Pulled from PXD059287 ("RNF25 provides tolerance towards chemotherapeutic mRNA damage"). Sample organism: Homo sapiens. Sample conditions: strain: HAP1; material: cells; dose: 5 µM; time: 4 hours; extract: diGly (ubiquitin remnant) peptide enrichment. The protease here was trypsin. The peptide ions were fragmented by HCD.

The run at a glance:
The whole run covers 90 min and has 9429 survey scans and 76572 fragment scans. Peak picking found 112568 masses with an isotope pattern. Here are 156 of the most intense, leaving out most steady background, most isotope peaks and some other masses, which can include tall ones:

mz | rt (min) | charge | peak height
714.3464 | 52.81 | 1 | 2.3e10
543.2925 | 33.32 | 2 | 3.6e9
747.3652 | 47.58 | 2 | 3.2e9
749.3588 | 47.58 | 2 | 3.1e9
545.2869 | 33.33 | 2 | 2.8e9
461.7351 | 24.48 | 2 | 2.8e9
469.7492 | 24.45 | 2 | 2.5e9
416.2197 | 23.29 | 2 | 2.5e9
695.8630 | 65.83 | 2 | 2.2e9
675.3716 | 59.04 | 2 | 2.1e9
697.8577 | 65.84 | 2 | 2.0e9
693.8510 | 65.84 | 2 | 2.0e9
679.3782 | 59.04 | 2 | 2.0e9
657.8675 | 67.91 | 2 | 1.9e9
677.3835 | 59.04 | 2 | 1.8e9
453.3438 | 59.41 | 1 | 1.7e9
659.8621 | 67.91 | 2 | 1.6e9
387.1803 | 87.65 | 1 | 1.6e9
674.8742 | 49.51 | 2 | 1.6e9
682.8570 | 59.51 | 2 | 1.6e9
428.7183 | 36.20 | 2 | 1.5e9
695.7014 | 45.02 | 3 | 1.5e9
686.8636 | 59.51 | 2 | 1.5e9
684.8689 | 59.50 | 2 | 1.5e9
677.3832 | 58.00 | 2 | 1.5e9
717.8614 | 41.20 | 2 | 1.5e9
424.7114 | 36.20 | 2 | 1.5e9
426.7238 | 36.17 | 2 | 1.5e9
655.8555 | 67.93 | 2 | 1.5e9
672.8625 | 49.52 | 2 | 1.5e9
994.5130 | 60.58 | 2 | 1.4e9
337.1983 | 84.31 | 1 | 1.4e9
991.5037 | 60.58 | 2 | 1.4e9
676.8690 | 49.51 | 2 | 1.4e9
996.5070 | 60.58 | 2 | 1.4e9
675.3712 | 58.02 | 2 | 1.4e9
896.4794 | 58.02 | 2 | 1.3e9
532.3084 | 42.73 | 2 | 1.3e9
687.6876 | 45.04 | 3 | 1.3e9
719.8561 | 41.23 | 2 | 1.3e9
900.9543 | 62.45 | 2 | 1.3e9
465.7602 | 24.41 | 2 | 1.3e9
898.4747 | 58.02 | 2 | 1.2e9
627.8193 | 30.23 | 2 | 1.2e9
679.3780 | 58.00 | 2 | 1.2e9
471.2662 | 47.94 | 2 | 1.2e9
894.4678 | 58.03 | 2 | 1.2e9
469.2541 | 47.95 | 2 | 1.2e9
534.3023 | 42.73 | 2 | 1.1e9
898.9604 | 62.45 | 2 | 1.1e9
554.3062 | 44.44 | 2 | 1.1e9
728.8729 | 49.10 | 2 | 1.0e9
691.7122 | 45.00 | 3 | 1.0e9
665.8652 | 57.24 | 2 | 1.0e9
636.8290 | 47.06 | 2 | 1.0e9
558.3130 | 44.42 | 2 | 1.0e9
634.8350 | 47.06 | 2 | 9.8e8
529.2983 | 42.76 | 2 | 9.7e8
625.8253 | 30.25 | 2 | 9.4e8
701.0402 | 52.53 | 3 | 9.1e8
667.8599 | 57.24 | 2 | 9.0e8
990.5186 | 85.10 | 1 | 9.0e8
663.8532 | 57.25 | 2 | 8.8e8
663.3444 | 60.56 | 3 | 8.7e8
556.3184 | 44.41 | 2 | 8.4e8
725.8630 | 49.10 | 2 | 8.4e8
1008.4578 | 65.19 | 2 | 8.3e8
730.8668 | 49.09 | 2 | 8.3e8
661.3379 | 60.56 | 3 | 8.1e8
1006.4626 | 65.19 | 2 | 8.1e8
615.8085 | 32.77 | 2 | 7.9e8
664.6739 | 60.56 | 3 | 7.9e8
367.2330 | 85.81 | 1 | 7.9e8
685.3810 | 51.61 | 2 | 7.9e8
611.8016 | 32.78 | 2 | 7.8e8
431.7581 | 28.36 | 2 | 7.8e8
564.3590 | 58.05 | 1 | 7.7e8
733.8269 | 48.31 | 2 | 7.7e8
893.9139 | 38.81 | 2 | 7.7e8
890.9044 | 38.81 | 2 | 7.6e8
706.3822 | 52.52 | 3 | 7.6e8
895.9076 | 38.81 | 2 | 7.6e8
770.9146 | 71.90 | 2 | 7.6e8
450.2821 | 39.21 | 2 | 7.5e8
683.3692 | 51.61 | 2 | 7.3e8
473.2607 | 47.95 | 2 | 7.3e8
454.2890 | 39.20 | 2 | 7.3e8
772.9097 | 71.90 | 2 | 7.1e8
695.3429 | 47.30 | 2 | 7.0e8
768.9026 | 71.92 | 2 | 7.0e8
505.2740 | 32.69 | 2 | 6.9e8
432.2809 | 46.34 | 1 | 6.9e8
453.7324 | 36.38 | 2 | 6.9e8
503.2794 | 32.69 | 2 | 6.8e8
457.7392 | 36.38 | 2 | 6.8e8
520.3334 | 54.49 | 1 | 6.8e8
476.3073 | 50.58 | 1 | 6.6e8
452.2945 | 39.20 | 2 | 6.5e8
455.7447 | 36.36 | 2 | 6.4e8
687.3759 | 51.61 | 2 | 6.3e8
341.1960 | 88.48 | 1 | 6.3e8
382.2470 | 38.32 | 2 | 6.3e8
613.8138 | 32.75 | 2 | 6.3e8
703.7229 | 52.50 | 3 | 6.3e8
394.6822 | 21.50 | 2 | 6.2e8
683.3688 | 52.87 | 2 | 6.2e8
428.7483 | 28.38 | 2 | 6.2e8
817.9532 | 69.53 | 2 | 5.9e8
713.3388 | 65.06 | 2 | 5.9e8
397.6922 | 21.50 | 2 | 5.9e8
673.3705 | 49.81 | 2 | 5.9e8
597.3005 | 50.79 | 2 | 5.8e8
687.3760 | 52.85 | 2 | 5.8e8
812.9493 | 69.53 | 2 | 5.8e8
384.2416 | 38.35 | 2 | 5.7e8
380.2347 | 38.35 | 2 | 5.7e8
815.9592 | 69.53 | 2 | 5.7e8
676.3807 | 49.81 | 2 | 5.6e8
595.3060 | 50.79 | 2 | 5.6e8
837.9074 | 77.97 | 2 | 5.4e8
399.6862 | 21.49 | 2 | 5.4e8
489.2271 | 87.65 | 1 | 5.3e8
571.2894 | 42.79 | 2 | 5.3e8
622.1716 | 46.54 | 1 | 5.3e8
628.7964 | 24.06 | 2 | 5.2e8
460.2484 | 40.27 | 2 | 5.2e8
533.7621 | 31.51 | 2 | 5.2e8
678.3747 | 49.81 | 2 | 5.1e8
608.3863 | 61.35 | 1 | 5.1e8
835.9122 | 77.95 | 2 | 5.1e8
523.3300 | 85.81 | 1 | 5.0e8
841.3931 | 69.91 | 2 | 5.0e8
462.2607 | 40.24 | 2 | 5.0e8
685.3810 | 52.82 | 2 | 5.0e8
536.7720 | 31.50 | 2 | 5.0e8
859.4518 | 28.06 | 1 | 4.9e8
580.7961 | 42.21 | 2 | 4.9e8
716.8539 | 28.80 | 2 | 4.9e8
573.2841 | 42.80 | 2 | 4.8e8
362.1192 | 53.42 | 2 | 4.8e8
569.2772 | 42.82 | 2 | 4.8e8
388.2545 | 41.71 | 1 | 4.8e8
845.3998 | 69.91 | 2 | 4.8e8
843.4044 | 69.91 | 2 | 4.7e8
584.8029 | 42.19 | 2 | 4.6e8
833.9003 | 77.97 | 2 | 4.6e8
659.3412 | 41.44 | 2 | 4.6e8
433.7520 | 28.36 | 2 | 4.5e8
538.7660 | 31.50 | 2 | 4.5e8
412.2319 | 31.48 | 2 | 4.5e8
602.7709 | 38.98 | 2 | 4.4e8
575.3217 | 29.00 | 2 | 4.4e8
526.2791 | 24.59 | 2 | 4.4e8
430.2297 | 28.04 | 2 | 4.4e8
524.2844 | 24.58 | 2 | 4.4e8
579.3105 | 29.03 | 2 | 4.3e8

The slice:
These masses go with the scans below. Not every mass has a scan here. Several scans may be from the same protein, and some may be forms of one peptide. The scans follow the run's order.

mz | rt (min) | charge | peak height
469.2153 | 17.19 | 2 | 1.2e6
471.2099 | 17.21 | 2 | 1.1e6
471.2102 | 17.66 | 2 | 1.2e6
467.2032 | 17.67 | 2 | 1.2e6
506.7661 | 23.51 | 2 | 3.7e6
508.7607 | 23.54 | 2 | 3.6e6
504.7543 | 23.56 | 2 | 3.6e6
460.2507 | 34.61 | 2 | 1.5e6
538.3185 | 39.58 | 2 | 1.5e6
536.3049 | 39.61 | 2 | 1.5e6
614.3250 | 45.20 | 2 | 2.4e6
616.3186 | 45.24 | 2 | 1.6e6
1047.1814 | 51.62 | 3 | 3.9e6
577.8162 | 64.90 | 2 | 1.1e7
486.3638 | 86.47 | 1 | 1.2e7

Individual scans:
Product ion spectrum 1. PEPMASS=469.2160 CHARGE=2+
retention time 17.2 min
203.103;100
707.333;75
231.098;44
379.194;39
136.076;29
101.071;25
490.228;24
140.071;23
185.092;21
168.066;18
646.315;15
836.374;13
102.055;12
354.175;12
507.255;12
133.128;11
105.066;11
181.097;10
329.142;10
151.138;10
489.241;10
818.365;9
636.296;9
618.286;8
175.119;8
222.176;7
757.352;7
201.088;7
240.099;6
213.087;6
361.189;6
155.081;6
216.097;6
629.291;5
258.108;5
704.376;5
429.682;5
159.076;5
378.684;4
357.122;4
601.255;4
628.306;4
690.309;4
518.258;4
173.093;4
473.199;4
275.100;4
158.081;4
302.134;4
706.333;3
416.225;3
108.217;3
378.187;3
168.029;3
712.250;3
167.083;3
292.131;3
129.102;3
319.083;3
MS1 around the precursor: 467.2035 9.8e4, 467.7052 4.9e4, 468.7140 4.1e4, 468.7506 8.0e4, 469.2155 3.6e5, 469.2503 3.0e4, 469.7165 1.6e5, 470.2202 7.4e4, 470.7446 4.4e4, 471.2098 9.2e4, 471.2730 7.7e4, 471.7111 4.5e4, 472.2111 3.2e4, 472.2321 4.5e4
Top candidate: TEAEQC[+125.0477]K[+4.0251] (prob. 90%)
Source protein: U5 small nuclear ribonucleoprotein 200 kDa helicase (SNRNP200, O75643)
Identified fragments:
203.103  a2
707.333  y5
231.098  b2
379.194  y2
101.071  immonium Q
490.228  y3-NH3
836.374  y6
102.055  immonium E
354.175  y5++
507.255  y3
133.128  y1-H2O
151.138  y1
489.241  y3-H2O
818.365  y6-H2O
636.296  y4
618.286  y4-H2O
201.088  int. EA
240.099  int. EQ-H2O
213.087  b2-H2O
258.108  int. EQ
357.122  int. QC[+125.0477]
690.309  y5-NH3
173.093  int. EA-CO
302.134  b3

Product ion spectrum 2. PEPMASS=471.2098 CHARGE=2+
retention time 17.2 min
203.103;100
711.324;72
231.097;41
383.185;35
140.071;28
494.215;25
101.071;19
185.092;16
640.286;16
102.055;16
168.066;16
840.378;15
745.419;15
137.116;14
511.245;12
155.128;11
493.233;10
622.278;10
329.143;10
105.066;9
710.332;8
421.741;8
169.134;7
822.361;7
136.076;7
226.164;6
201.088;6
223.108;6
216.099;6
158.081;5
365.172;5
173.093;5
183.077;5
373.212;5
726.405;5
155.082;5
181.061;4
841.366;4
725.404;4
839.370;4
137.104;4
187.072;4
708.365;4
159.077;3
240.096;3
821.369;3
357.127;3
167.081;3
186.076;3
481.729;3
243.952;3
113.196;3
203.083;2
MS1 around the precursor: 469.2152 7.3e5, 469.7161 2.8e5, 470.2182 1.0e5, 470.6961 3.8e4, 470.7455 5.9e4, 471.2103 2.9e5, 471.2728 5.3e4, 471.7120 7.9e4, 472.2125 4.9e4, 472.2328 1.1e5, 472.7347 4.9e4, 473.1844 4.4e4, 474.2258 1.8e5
Relative to scan 1, the neutral mass is about 3.99 Da heavier. Recurring here: that scan's b2. Moved by the same mass: scan 1's y1 to 155.128, y2 to 383.185, y3 to 511.245, y4 to 640.286, y5 to 711.324.
Top candidate: TEAEQC[+125.0477]K[+8.0142] (prob. 90%)
Source protein: U5 small nuclear ribonucleoprotein 200 kDa helicase (SNRNP200, O75643)
Identified fragments:
203.103  a2
711.324  y5
231.097  b2
383.185  y2
494.215  y3-NH3
101.071  immonium Q
640.286  y4
102.055  immonium E
137.116  y1-H2O
511.245  y3
155.128  y1
493.233  y3-H2O
622.278  y4-H2O
822.361  y6-H2O
201.088  int. EA
365.172  y2-H2O
173.093  int. EA-CO
183.077  int. EA-H2O

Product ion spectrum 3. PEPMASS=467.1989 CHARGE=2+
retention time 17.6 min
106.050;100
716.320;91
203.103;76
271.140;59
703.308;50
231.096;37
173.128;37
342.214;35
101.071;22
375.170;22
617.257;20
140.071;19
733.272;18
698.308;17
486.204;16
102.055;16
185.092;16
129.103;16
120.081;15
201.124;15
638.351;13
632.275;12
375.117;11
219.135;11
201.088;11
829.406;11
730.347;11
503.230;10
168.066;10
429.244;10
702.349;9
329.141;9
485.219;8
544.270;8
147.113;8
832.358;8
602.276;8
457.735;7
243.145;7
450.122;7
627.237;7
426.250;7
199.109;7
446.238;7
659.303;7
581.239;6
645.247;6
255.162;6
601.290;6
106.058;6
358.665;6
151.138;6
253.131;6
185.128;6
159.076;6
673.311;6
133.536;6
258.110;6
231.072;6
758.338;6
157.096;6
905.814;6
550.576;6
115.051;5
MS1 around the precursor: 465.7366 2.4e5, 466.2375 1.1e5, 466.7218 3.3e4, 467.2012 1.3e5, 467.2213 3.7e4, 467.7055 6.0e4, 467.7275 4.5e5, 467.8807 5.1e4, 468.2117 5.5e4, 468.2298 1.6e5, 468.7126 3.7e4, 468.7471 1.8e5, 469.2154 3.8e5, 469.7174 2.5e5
Relative to scan 1, this peptide measures about 4.03 Da lighter. The peaks in common include scan 1's b2. Moved by the same mass: that scan's y2 to 375.170, y3 to 503.230, y4 to 632.275, y5 to 703.308, y6 to 832.358.
Top candidate: TEAEQC[+125.0477]K (prob. 90%)
Source protein: U5 small nuclear ribonucleoprotein 200 kDa helicase (SNRNP200, O75643)
Identified fragments:
203.103  a2
703.308  y5
231.096  b2
101.071  immonium Q
375.170  y2
486.204  y3-NH3
102.055  immonium E
129.103  y1-H2O
632.275  y4
503.230  y3
485.219  y3-H2O
147.113  y1
832.358  y6

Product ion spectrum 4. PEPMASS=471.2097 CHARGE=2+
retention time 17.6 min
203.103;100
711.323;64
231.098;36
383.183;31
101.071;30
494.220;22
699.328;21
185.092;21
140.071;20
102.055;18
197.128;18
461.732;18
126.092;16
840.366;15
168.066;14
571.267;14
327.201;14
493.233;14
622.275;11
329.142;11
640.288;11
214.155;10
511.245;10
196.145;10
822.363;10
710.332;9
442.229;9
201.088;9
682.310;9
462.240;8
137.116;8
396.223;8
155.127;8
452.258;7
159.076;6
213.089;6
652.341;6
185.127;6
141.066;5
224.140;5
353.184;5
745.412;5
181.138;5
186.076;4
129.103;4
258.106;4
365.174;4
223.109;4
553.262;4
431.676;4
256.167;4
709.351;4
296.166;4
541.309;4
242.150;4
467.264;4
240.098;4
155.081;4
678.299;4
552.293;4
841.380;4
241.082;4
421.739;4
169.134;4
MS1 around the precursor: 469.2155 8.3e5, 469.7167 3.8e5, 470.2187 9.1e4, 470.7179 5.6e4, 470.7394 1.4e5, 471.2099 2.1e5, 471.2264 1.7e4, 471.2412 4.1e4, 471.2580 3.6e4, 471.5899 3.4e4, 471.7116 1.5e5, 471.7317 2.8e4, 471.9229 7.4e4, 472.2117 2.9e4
Same precursor as scan 2 and at about the same time. Recurring here: scan 2's b2, y1, y2, y3, y4 and y5.
Top candidate: TEAEQC[+125.0477]K[+8.0142] (prob. 90%)
Source protein: U5 small nuclear ribonucleoprotein 200 kDa helicase (SNRNP200, O75643)
Identified fragments:
203.103  a2
711.323  y5
231.098  b2
383.183  y2
101.071  immonium Q
494.220  y3-NH3
102.055  immonium E
840.366  y6
493.233  y3-H2O
622.275  y4-H2O
640.288  y4
511.245  y3
822.363  y6-H2O
201.088  int. EA
137.116  y1-H2O
155.127  y1
213.089  b2-H2O
258.106  int. EQ
365.174  y2-H2O
240.098  int. EQ-H2O

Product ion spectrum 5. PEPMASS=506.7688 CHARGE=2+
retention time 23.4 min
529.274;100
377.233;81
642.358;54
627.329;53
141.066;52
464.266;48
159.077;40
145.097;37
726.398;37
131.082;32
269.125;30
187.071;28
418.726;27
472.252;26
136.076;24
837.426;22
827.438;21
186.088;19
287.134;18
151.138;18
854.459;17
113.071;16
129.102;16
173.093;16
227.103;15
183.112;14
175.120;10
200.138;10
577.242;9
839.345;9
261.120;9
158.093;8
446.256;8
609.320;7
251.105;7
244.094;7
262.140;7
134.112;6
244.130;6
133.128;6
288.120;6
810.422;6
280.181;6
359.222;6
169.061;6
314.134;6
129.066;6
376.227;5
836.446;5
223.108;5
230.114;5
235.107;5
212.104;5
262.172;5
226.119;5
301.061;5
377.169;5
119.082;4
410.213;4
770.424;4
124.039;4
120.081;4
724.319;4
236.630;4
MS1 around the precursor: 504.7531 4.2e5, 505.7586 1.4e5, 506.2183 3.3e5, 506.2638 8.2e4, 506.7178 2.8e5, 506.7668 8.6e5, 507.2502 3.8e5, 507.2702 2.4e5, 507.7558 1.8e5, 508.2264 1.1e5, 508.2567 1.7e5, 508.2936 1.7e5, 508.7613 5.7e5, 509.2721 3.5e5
Top candidate: GTQVYSPEK(+4) (prob. 99%)
Source protein: U5 small nuclear ribonucleoprotein 200 kDa helicase (SNRNP200, O75643)
Identified fragments:
377.233  y3
627.329  y5
141.066  b2-H2O
464.266  y4
159.077  b2
726.398  y6
131.082  a2
269.125  b3-H2O
418.726  y7-H2O++
136.076  immonium Y
837.426  y7-NH3
287.134  b3
151.138  y1
854.459  y7
227.103  int. PE
446.256  y4-H2O
609.320  y5-H2O
251.105  int. YS
134.112  y1-NH3
133.128  y1-H2O
280.181  y2
359.222  y3-H2O
314.134  int. SPE
836.446  y7-H2O
223.108  int. YS-CO
230.114  int. TQ
212.104  int. TQ-H2O
262.172  y2-H2O

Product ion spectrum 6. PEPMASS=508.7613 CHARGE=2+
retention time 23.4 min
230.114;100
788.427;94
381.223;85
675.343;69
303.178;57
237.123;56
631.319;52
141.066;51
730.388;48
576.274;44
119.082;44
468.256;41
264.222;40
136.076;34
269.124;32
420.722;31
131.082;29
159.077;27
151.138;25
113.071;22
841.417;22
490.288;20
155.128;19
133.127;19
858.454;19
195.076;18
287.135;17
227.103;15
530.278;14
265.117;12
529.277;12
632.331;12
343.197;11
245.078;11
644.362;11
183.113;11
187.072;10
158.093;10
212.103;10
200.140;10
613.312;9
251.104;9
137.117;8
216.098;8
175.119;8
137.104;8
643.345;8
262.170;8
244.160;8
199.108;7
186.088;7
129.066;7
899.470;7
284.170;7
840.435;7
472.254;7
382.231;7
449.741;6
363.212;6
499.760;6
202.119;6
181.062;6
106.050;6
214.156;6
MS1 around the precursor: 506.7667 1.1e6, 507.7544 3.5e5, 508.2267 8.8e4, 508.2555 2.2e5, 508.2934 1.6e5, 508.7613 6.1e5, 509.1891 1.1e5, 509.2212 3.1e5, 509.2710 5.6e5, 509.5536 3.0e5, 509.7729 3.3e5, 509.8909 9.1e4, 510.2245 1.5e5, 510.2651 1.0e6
Compared with scan 5, the neutral mass is about 3.99 Da heavier. The peaks in common include scan 5's b2 and b3. Moved by the same mass: that scan's y1 to 155.128, y2 to 284.170, y3 to 381.223, y4 to 468.256, y5 to 631.319.
Top candidate: GTQVYSPEK(+8) (prob. 99%)
Source protein: U5 small nuclear ribonucleoprotein 200 kDa helicase (SNRNP200, O75643)
Identified fragments:
381.223  y3
631.319  y5
141.066  b2-H2O
730.388  y6
468.256  y4
136.076  immonium Y
269.124  b3-H2O
420.722  y7-H2O++
131.082  a2
159.077  b2
841.417  y7-NH3
155.128  y1
858.454  y7
287.135  b3
613.312  y5-H2O
137.117  y1-H2O
284.170  y2
840.435  y7-H2O
363.212  y3-H2O
499.760  precursor-H2O++

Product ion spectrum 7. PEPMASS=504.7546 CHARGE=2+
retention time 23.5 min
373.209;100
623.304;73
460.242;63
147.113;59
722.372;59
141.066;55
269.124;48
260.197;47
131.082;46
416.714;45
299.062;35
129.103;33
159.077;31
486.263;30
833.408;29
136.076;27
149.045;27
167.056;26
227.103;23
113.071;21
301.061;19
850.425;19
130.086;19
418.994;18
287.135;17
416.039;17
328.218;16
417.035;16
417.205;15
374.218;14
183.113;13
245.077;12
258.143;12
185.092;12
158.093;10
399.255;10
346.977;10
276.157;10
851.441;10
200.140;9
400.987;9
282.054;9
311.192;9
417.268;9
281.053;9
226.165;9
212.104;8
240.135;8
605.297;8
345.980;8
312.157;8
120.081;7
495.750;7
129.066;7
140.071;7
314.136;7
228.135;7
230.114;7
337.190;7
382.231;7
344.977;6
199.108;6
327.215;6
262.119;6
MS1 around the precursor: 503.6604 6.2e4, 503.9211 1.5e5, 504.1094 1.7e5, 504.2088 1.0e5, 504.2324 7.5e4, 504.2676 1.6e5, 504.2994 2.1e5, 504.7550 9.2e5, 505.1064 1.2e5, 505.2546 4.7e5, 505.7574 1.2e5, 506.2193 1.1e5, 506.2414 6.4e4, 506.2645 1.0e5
Compared with scan 5, the neutral mass is about 4.03 Da lighter. Recurring here: scan 5's b2 and b3. Shifted by that mass: that scan's y1 to 147.113, y2 to 276.157, y3 to 373.209, y4 to 460.242, y5 to 623.304.
Top candidate: GTQVYSPEK (prob. 99%)
Source protein: U5 small nuclear ribonucleoprotein 200 kDa helicase (SNRNP200, O75643)
Identified fragments:
373.209  y3
623.304  y5
460.242  y4
147.113  y1
722.372  y6
141.066  b2-H2O
269.124  b3-H2O
131.082  a2
416.714  y7-H2O++
129.103  y1-H2O
159.077  b2
833.408  y7-NH3
136.076  immonium Y
227.103  int. PE
850.425  y7
130.086  y1-NH3
287.135  b3
417.205  y7-NH3++
258.143  y2-H2O
185.092  int. SP
276.157  y2
200.140  int. QV-CO
212.104  int. TQ-H2O
605.297  y5-H2O
312.157  y5++
495.750  precursor-H2O++
314.136  int. SPE
228.135  int. QV
230.114  int. TQ
199.108  int. PE-CO

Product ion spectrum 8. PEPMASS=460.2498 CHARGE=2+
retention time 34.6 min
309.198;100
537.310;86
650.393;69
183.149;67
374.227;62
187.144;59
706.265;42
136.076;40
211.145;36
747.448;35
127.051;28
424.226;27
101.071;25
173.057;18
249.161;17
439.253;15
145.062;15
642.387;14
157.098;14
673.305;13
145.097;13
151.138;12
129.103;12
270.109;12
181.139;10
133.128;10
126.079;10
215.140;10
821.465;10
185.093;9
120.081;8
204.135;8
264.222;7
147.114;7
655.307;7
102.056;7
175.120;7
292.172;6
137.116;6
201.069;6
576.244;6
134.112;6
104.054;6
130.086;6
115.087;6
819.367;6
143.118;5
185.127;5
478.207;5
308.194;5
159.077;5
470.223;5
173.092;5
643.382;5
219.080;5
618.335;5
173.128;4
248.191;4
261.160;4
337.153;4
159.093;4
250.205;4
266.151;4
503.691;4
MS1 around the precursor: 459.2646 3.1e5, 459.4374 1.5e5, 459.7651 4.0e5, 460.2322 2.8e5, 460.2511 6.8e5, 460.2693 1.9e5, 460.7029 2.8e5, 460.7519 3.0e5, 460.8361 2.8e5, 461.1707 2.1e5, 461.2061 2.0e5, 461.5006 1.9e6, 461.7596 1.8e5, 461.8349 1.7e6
Top candidate: GDPLLDQR(+6) (prob. 99%)
Source protein: U5 small nuclear ribonucleoprotein 200 kDa helicase (SNRNP200, O75643)
Identified fragments:
309.198  y2
537.310  y4
650.393  y5
183.149  int. PL-CO
374.227  y6++
211.145  int. PL
747.448  y6
424.226  y3
101.071  immonium Q
173.057  b2
439.253  int. DPLL
145.062  a2
270.109  b3
181.139  y1
292.172  y2-NH3

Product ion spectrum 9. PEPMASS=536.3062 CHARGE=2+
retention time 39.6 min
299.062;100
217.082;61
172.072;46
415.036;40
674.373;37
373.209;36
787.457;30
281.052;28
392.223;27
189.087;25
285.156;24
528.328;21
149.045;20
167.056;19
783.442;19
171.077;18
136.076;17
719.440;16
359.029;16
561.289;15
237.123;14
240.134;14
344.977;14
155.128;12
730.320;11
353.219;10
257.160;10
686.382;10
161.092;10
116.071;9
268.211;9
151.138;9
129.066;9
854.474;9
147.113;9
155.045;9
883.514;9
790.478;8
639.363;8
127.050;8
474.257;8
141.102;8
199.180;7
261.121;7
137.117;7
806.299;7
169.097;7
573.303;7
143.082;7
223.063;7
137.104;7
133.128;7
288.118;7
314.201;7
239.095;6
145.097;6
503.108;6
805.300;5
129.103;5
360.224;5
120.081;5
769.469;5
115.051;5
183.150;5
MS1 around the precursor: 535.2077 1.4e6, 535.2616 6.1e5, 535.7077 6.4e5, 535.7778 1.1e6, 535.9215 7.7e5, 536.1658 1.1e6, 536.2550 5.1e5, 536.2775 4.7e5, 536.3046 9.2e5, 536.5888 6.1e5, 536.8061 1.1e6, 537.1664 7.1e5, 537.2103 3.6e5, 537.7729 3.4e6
Top candidate: GNIIISTPEK (prob. 99%)
Source protein: U5 small nuclear ribonucleoprotein 200 kDa helicase (SNRNP200, O75643)
Identified fragments:
172.072  b2
674.373  y6
373.209  y3
787.457  y7
285.156  b3
561.289  y5
257.160  a3
147.113  y1
155.045  b2-NH3
883.514  y8-NH3
474.257  y4
129.103  y1-H2O

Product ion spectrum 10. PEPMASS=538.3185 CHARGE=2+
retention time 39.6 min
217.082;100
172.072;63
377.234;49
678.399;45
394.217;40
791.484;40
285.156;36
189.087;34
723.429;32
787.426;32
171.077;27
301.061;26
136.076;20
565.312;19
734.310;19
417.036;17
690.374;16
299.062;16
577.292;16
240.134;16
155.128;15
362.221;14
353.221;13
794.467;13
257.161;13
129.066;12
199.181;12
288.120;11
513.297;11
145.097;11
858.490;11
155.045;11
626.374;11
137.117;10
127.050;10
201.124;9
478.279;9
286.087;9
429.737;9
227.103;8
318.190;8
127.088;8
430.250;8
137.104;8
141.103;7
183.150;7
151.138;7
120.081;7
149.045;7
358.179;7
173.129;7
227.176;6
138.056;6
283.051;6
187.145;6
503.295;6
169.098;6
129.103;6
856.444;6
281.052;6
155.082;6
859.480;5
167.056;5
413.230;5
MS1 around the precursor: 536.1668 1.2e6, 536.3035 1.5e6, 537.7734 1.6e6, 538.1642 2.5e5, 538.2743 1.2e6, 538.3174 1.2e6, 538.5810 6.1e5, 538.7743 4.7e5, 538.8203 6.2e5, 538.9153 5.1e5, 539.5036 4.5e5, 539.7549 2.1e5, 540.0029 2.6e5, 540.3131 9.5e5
Relative to scan 9, the neutral mass is about 4.02 Da heavier. Recurring here: that scan's b2 and b3. Moved by the same mass: that scan's y1 to 151.138, y3 to 377.234, y4 to 478.279, y5 to 565.312, y6 to 678.399.
Top candidate: GNIIISTPEK(+4) (prob. 99%)
Source protein: U5 small nuclear ribonucleoprotein 200 kDa helicase (SNRNP200, O75643)
Identified fragments:
172.072  b2
377.234  y3
678.399  y6
791.484  y7
285.156  b3
565.312  y5
257.161  a3
155.045  b2-NH3
478.279  y4
151.138  y1

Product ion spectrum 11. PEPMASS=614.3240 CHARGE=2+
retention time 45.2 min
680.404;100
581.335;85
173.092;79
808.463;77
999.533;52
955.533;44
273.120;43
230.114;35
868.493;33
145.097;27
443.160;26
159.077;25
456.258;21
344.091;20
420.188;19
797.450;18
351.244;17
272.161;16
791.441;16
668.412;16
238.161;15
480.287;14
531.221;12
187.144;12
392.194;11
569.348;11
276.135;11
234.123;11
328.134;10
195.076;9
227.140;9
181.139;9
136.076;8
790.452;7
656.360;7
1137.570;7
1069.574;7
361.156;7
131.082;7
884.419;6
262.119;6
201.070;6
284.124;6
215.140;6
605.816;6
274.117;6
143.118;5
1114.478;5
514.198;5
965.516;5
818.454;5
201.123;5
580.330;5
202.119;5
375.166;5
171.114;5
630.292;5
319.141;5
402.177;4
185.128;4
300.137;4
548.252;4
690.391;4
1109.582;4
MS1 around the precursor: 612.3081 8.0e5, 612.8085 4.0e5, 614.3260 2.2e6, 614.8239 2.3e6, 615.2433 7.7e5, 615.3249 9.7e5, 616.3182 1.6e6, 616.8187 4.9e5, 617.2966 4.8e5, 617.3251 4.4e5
Top candidate: TGNFQVTELGR(+6) (prob. 99%)
Source protein: U5 small nuclear ribonucleoprotein 200 kDa helicase (SNRNP200, O75643)
Identified fragments:
680.404  y6
581.335  y5
808.463  y7
955.533  y8
273.120  b3
159.077  b2
420.188  b4
351.244  y3
791.441  y7-NH3
238.161  y2
480.287  y4
531.221  b5-NH3
392.194  a4
276.135  int. FQ
234.123  int. NF-CO
181.139  y1
790.452  y7-H2O
1069.574  y9
131.082  a2
262.119  int. NF
605.816  precursor-NH3++
143.118  int. LG-CO
201.123  int. VT
171.114  int. LG
630.292  b6-NH3
319.141  int. GNF
402.177  b4-H2O
548.252  b5

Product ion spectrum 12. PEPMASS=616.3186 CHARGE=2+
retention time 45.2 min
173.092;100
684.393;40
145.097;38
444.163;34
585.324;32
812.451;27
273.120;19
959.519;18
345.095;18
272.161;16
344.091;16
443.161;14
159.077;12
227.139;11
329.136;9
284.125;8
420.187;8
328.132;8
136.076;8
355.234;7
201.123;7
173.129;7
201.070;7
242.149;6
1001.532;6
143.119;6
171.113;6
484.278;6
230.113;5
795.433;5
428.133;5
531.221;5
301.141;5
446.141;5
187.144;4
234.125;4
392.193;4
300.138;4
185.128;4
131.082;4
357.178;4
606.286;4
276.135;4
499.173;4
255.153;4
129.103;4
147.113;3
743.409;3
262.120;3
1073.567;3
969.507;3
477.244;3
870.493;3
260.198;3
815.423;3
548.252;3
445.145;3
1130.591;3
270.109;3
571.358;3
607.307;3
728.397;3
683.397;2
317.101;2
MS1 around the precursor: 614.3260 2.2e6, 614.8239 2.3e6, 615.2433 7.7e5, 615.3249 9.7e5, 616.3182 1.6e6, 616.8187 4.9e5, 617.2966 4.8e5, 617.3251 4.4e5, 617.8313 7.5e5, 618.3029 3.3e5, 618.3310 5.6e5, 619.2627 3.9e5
Against scan 11, this peptide measures about 3.99 Da heavier. Shared peaks include that scan's b2, b3, b4 and b5. Moved by the same mass: scan 11's y1 to 185.128, y2 to 242.149, y3 to 355.234, y4 to 484.278, y5 to 585.324.
Top candidate: TGNFQVTELGR(+10) (prob. 99%)
Source protein: U5 small nuclear ribonucleoprotein 200 kDa helicase (SNRNP200, O75643)
Identified fragments:
684.393  y6
585.324  y5
812.451  y7
273.120  b3
959.519  y8
159.077  b2
420.187  b4
355.234  y3
242.149  y2
484.278  y4
795.433  y7-NH3
531.221  b5-NH3
392.193  a4
185.128  y1
131.082  a2
1073.567  y9
548.252  b5
1130.591  y10

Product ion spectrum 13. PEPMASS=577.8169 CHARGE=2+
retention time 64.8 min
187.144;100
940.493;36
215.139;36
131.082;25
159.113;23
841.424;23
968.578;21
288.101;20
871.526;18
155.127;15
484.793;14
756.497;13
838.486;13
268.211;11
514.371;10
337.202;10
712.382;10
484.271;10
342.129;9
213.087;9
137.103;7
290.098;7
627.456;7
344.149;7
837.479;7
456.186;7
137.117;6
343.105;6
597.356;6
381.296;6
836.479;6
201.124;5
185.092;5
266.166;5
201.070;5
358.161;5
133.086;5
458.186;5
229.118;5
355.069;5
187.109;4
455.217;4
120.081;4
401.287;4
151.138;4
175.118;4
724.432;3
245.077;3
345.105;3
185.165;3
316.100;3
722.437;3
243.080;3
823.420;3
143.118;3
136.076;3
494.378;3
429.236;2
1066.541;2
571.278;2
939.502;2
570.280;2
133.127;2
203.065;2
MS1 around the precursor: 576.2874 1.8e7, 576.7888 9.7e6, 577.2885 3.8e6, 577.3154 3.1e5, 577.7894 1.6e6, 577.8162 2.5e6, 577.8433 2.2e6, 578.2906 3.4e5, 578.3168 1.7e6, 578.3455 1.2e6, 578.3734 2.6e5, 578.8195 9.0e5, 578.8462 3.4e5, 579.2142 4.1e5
Top candidate: TLVEDLFADK(+4) (prob. 99%)
Source protein: U5 small nuclear ribonucleoprotein 200 kDa helicase (SNRNP200, O75643)
Identified fragments:
187.144  a2
940.493  y8
215.139  b2
841.424  y7
337.202  y3
712.382  y6
484.271  y4
597.356  y5
201.124  int. VE-CO
266.166  y2
358.161  int. EDL
229.118  int. VE
120.081  immonium F
151.138  y1
245.077  int. ED
823.420  y7-H2O
133.127  y1-H2O

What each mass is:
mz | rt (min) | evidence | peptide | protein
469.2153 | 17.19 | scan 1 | TEAEQC[+125.0477]K[+4.0251] | SNRNP200
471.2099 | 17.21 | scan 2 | TEAEQC[+125.0477]K[+8.0142] | SNRNP200
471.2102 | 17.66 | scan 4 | TEAEQC[+125.0477]K[+8.0142] | SNRNP200
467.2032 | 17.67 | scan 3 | TEAEQC[+125.0477]K | SNRNP200
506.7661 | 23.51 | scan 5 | GTQVYSPEK(+4) | SNRNP200
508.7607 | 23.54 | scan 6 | GTQVYSPEK(+8) | SNRNP200
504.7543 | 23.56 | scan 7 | GTQVYSPEK | SNRNP200
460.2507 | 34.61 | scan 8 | GDPLLDQR(+6) | SNRNP200
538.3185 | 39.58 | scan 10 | GNIIISTPEK(+4) | SNRNP200
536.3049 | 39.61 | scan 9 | GNIIISTPEK | SNRNP200
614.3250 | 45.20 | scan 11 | TGNFQVTELGR(+6) | SNRNP200
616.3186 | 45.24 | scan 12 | TGNFQVTELGR(+10) | SNRNP200
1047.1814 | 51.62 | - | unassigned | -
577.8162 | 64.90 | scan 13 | TLVEDLFADK(+4) | SNRNP200
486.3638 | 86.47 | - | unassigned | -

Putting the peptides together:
- Scans 1, 2, 3, 4, 5, 6, 7, 8, 9, 10, 11, 12 and 13: 6 peptides of U5 small nuclear ribonucleoprotein 200 kDa helicase (SNRNP200, O75643). These scans cover residues 764-770, 795-804, 830-838, 945-952, 976-986 and 1422-1431 of its 2136 residues.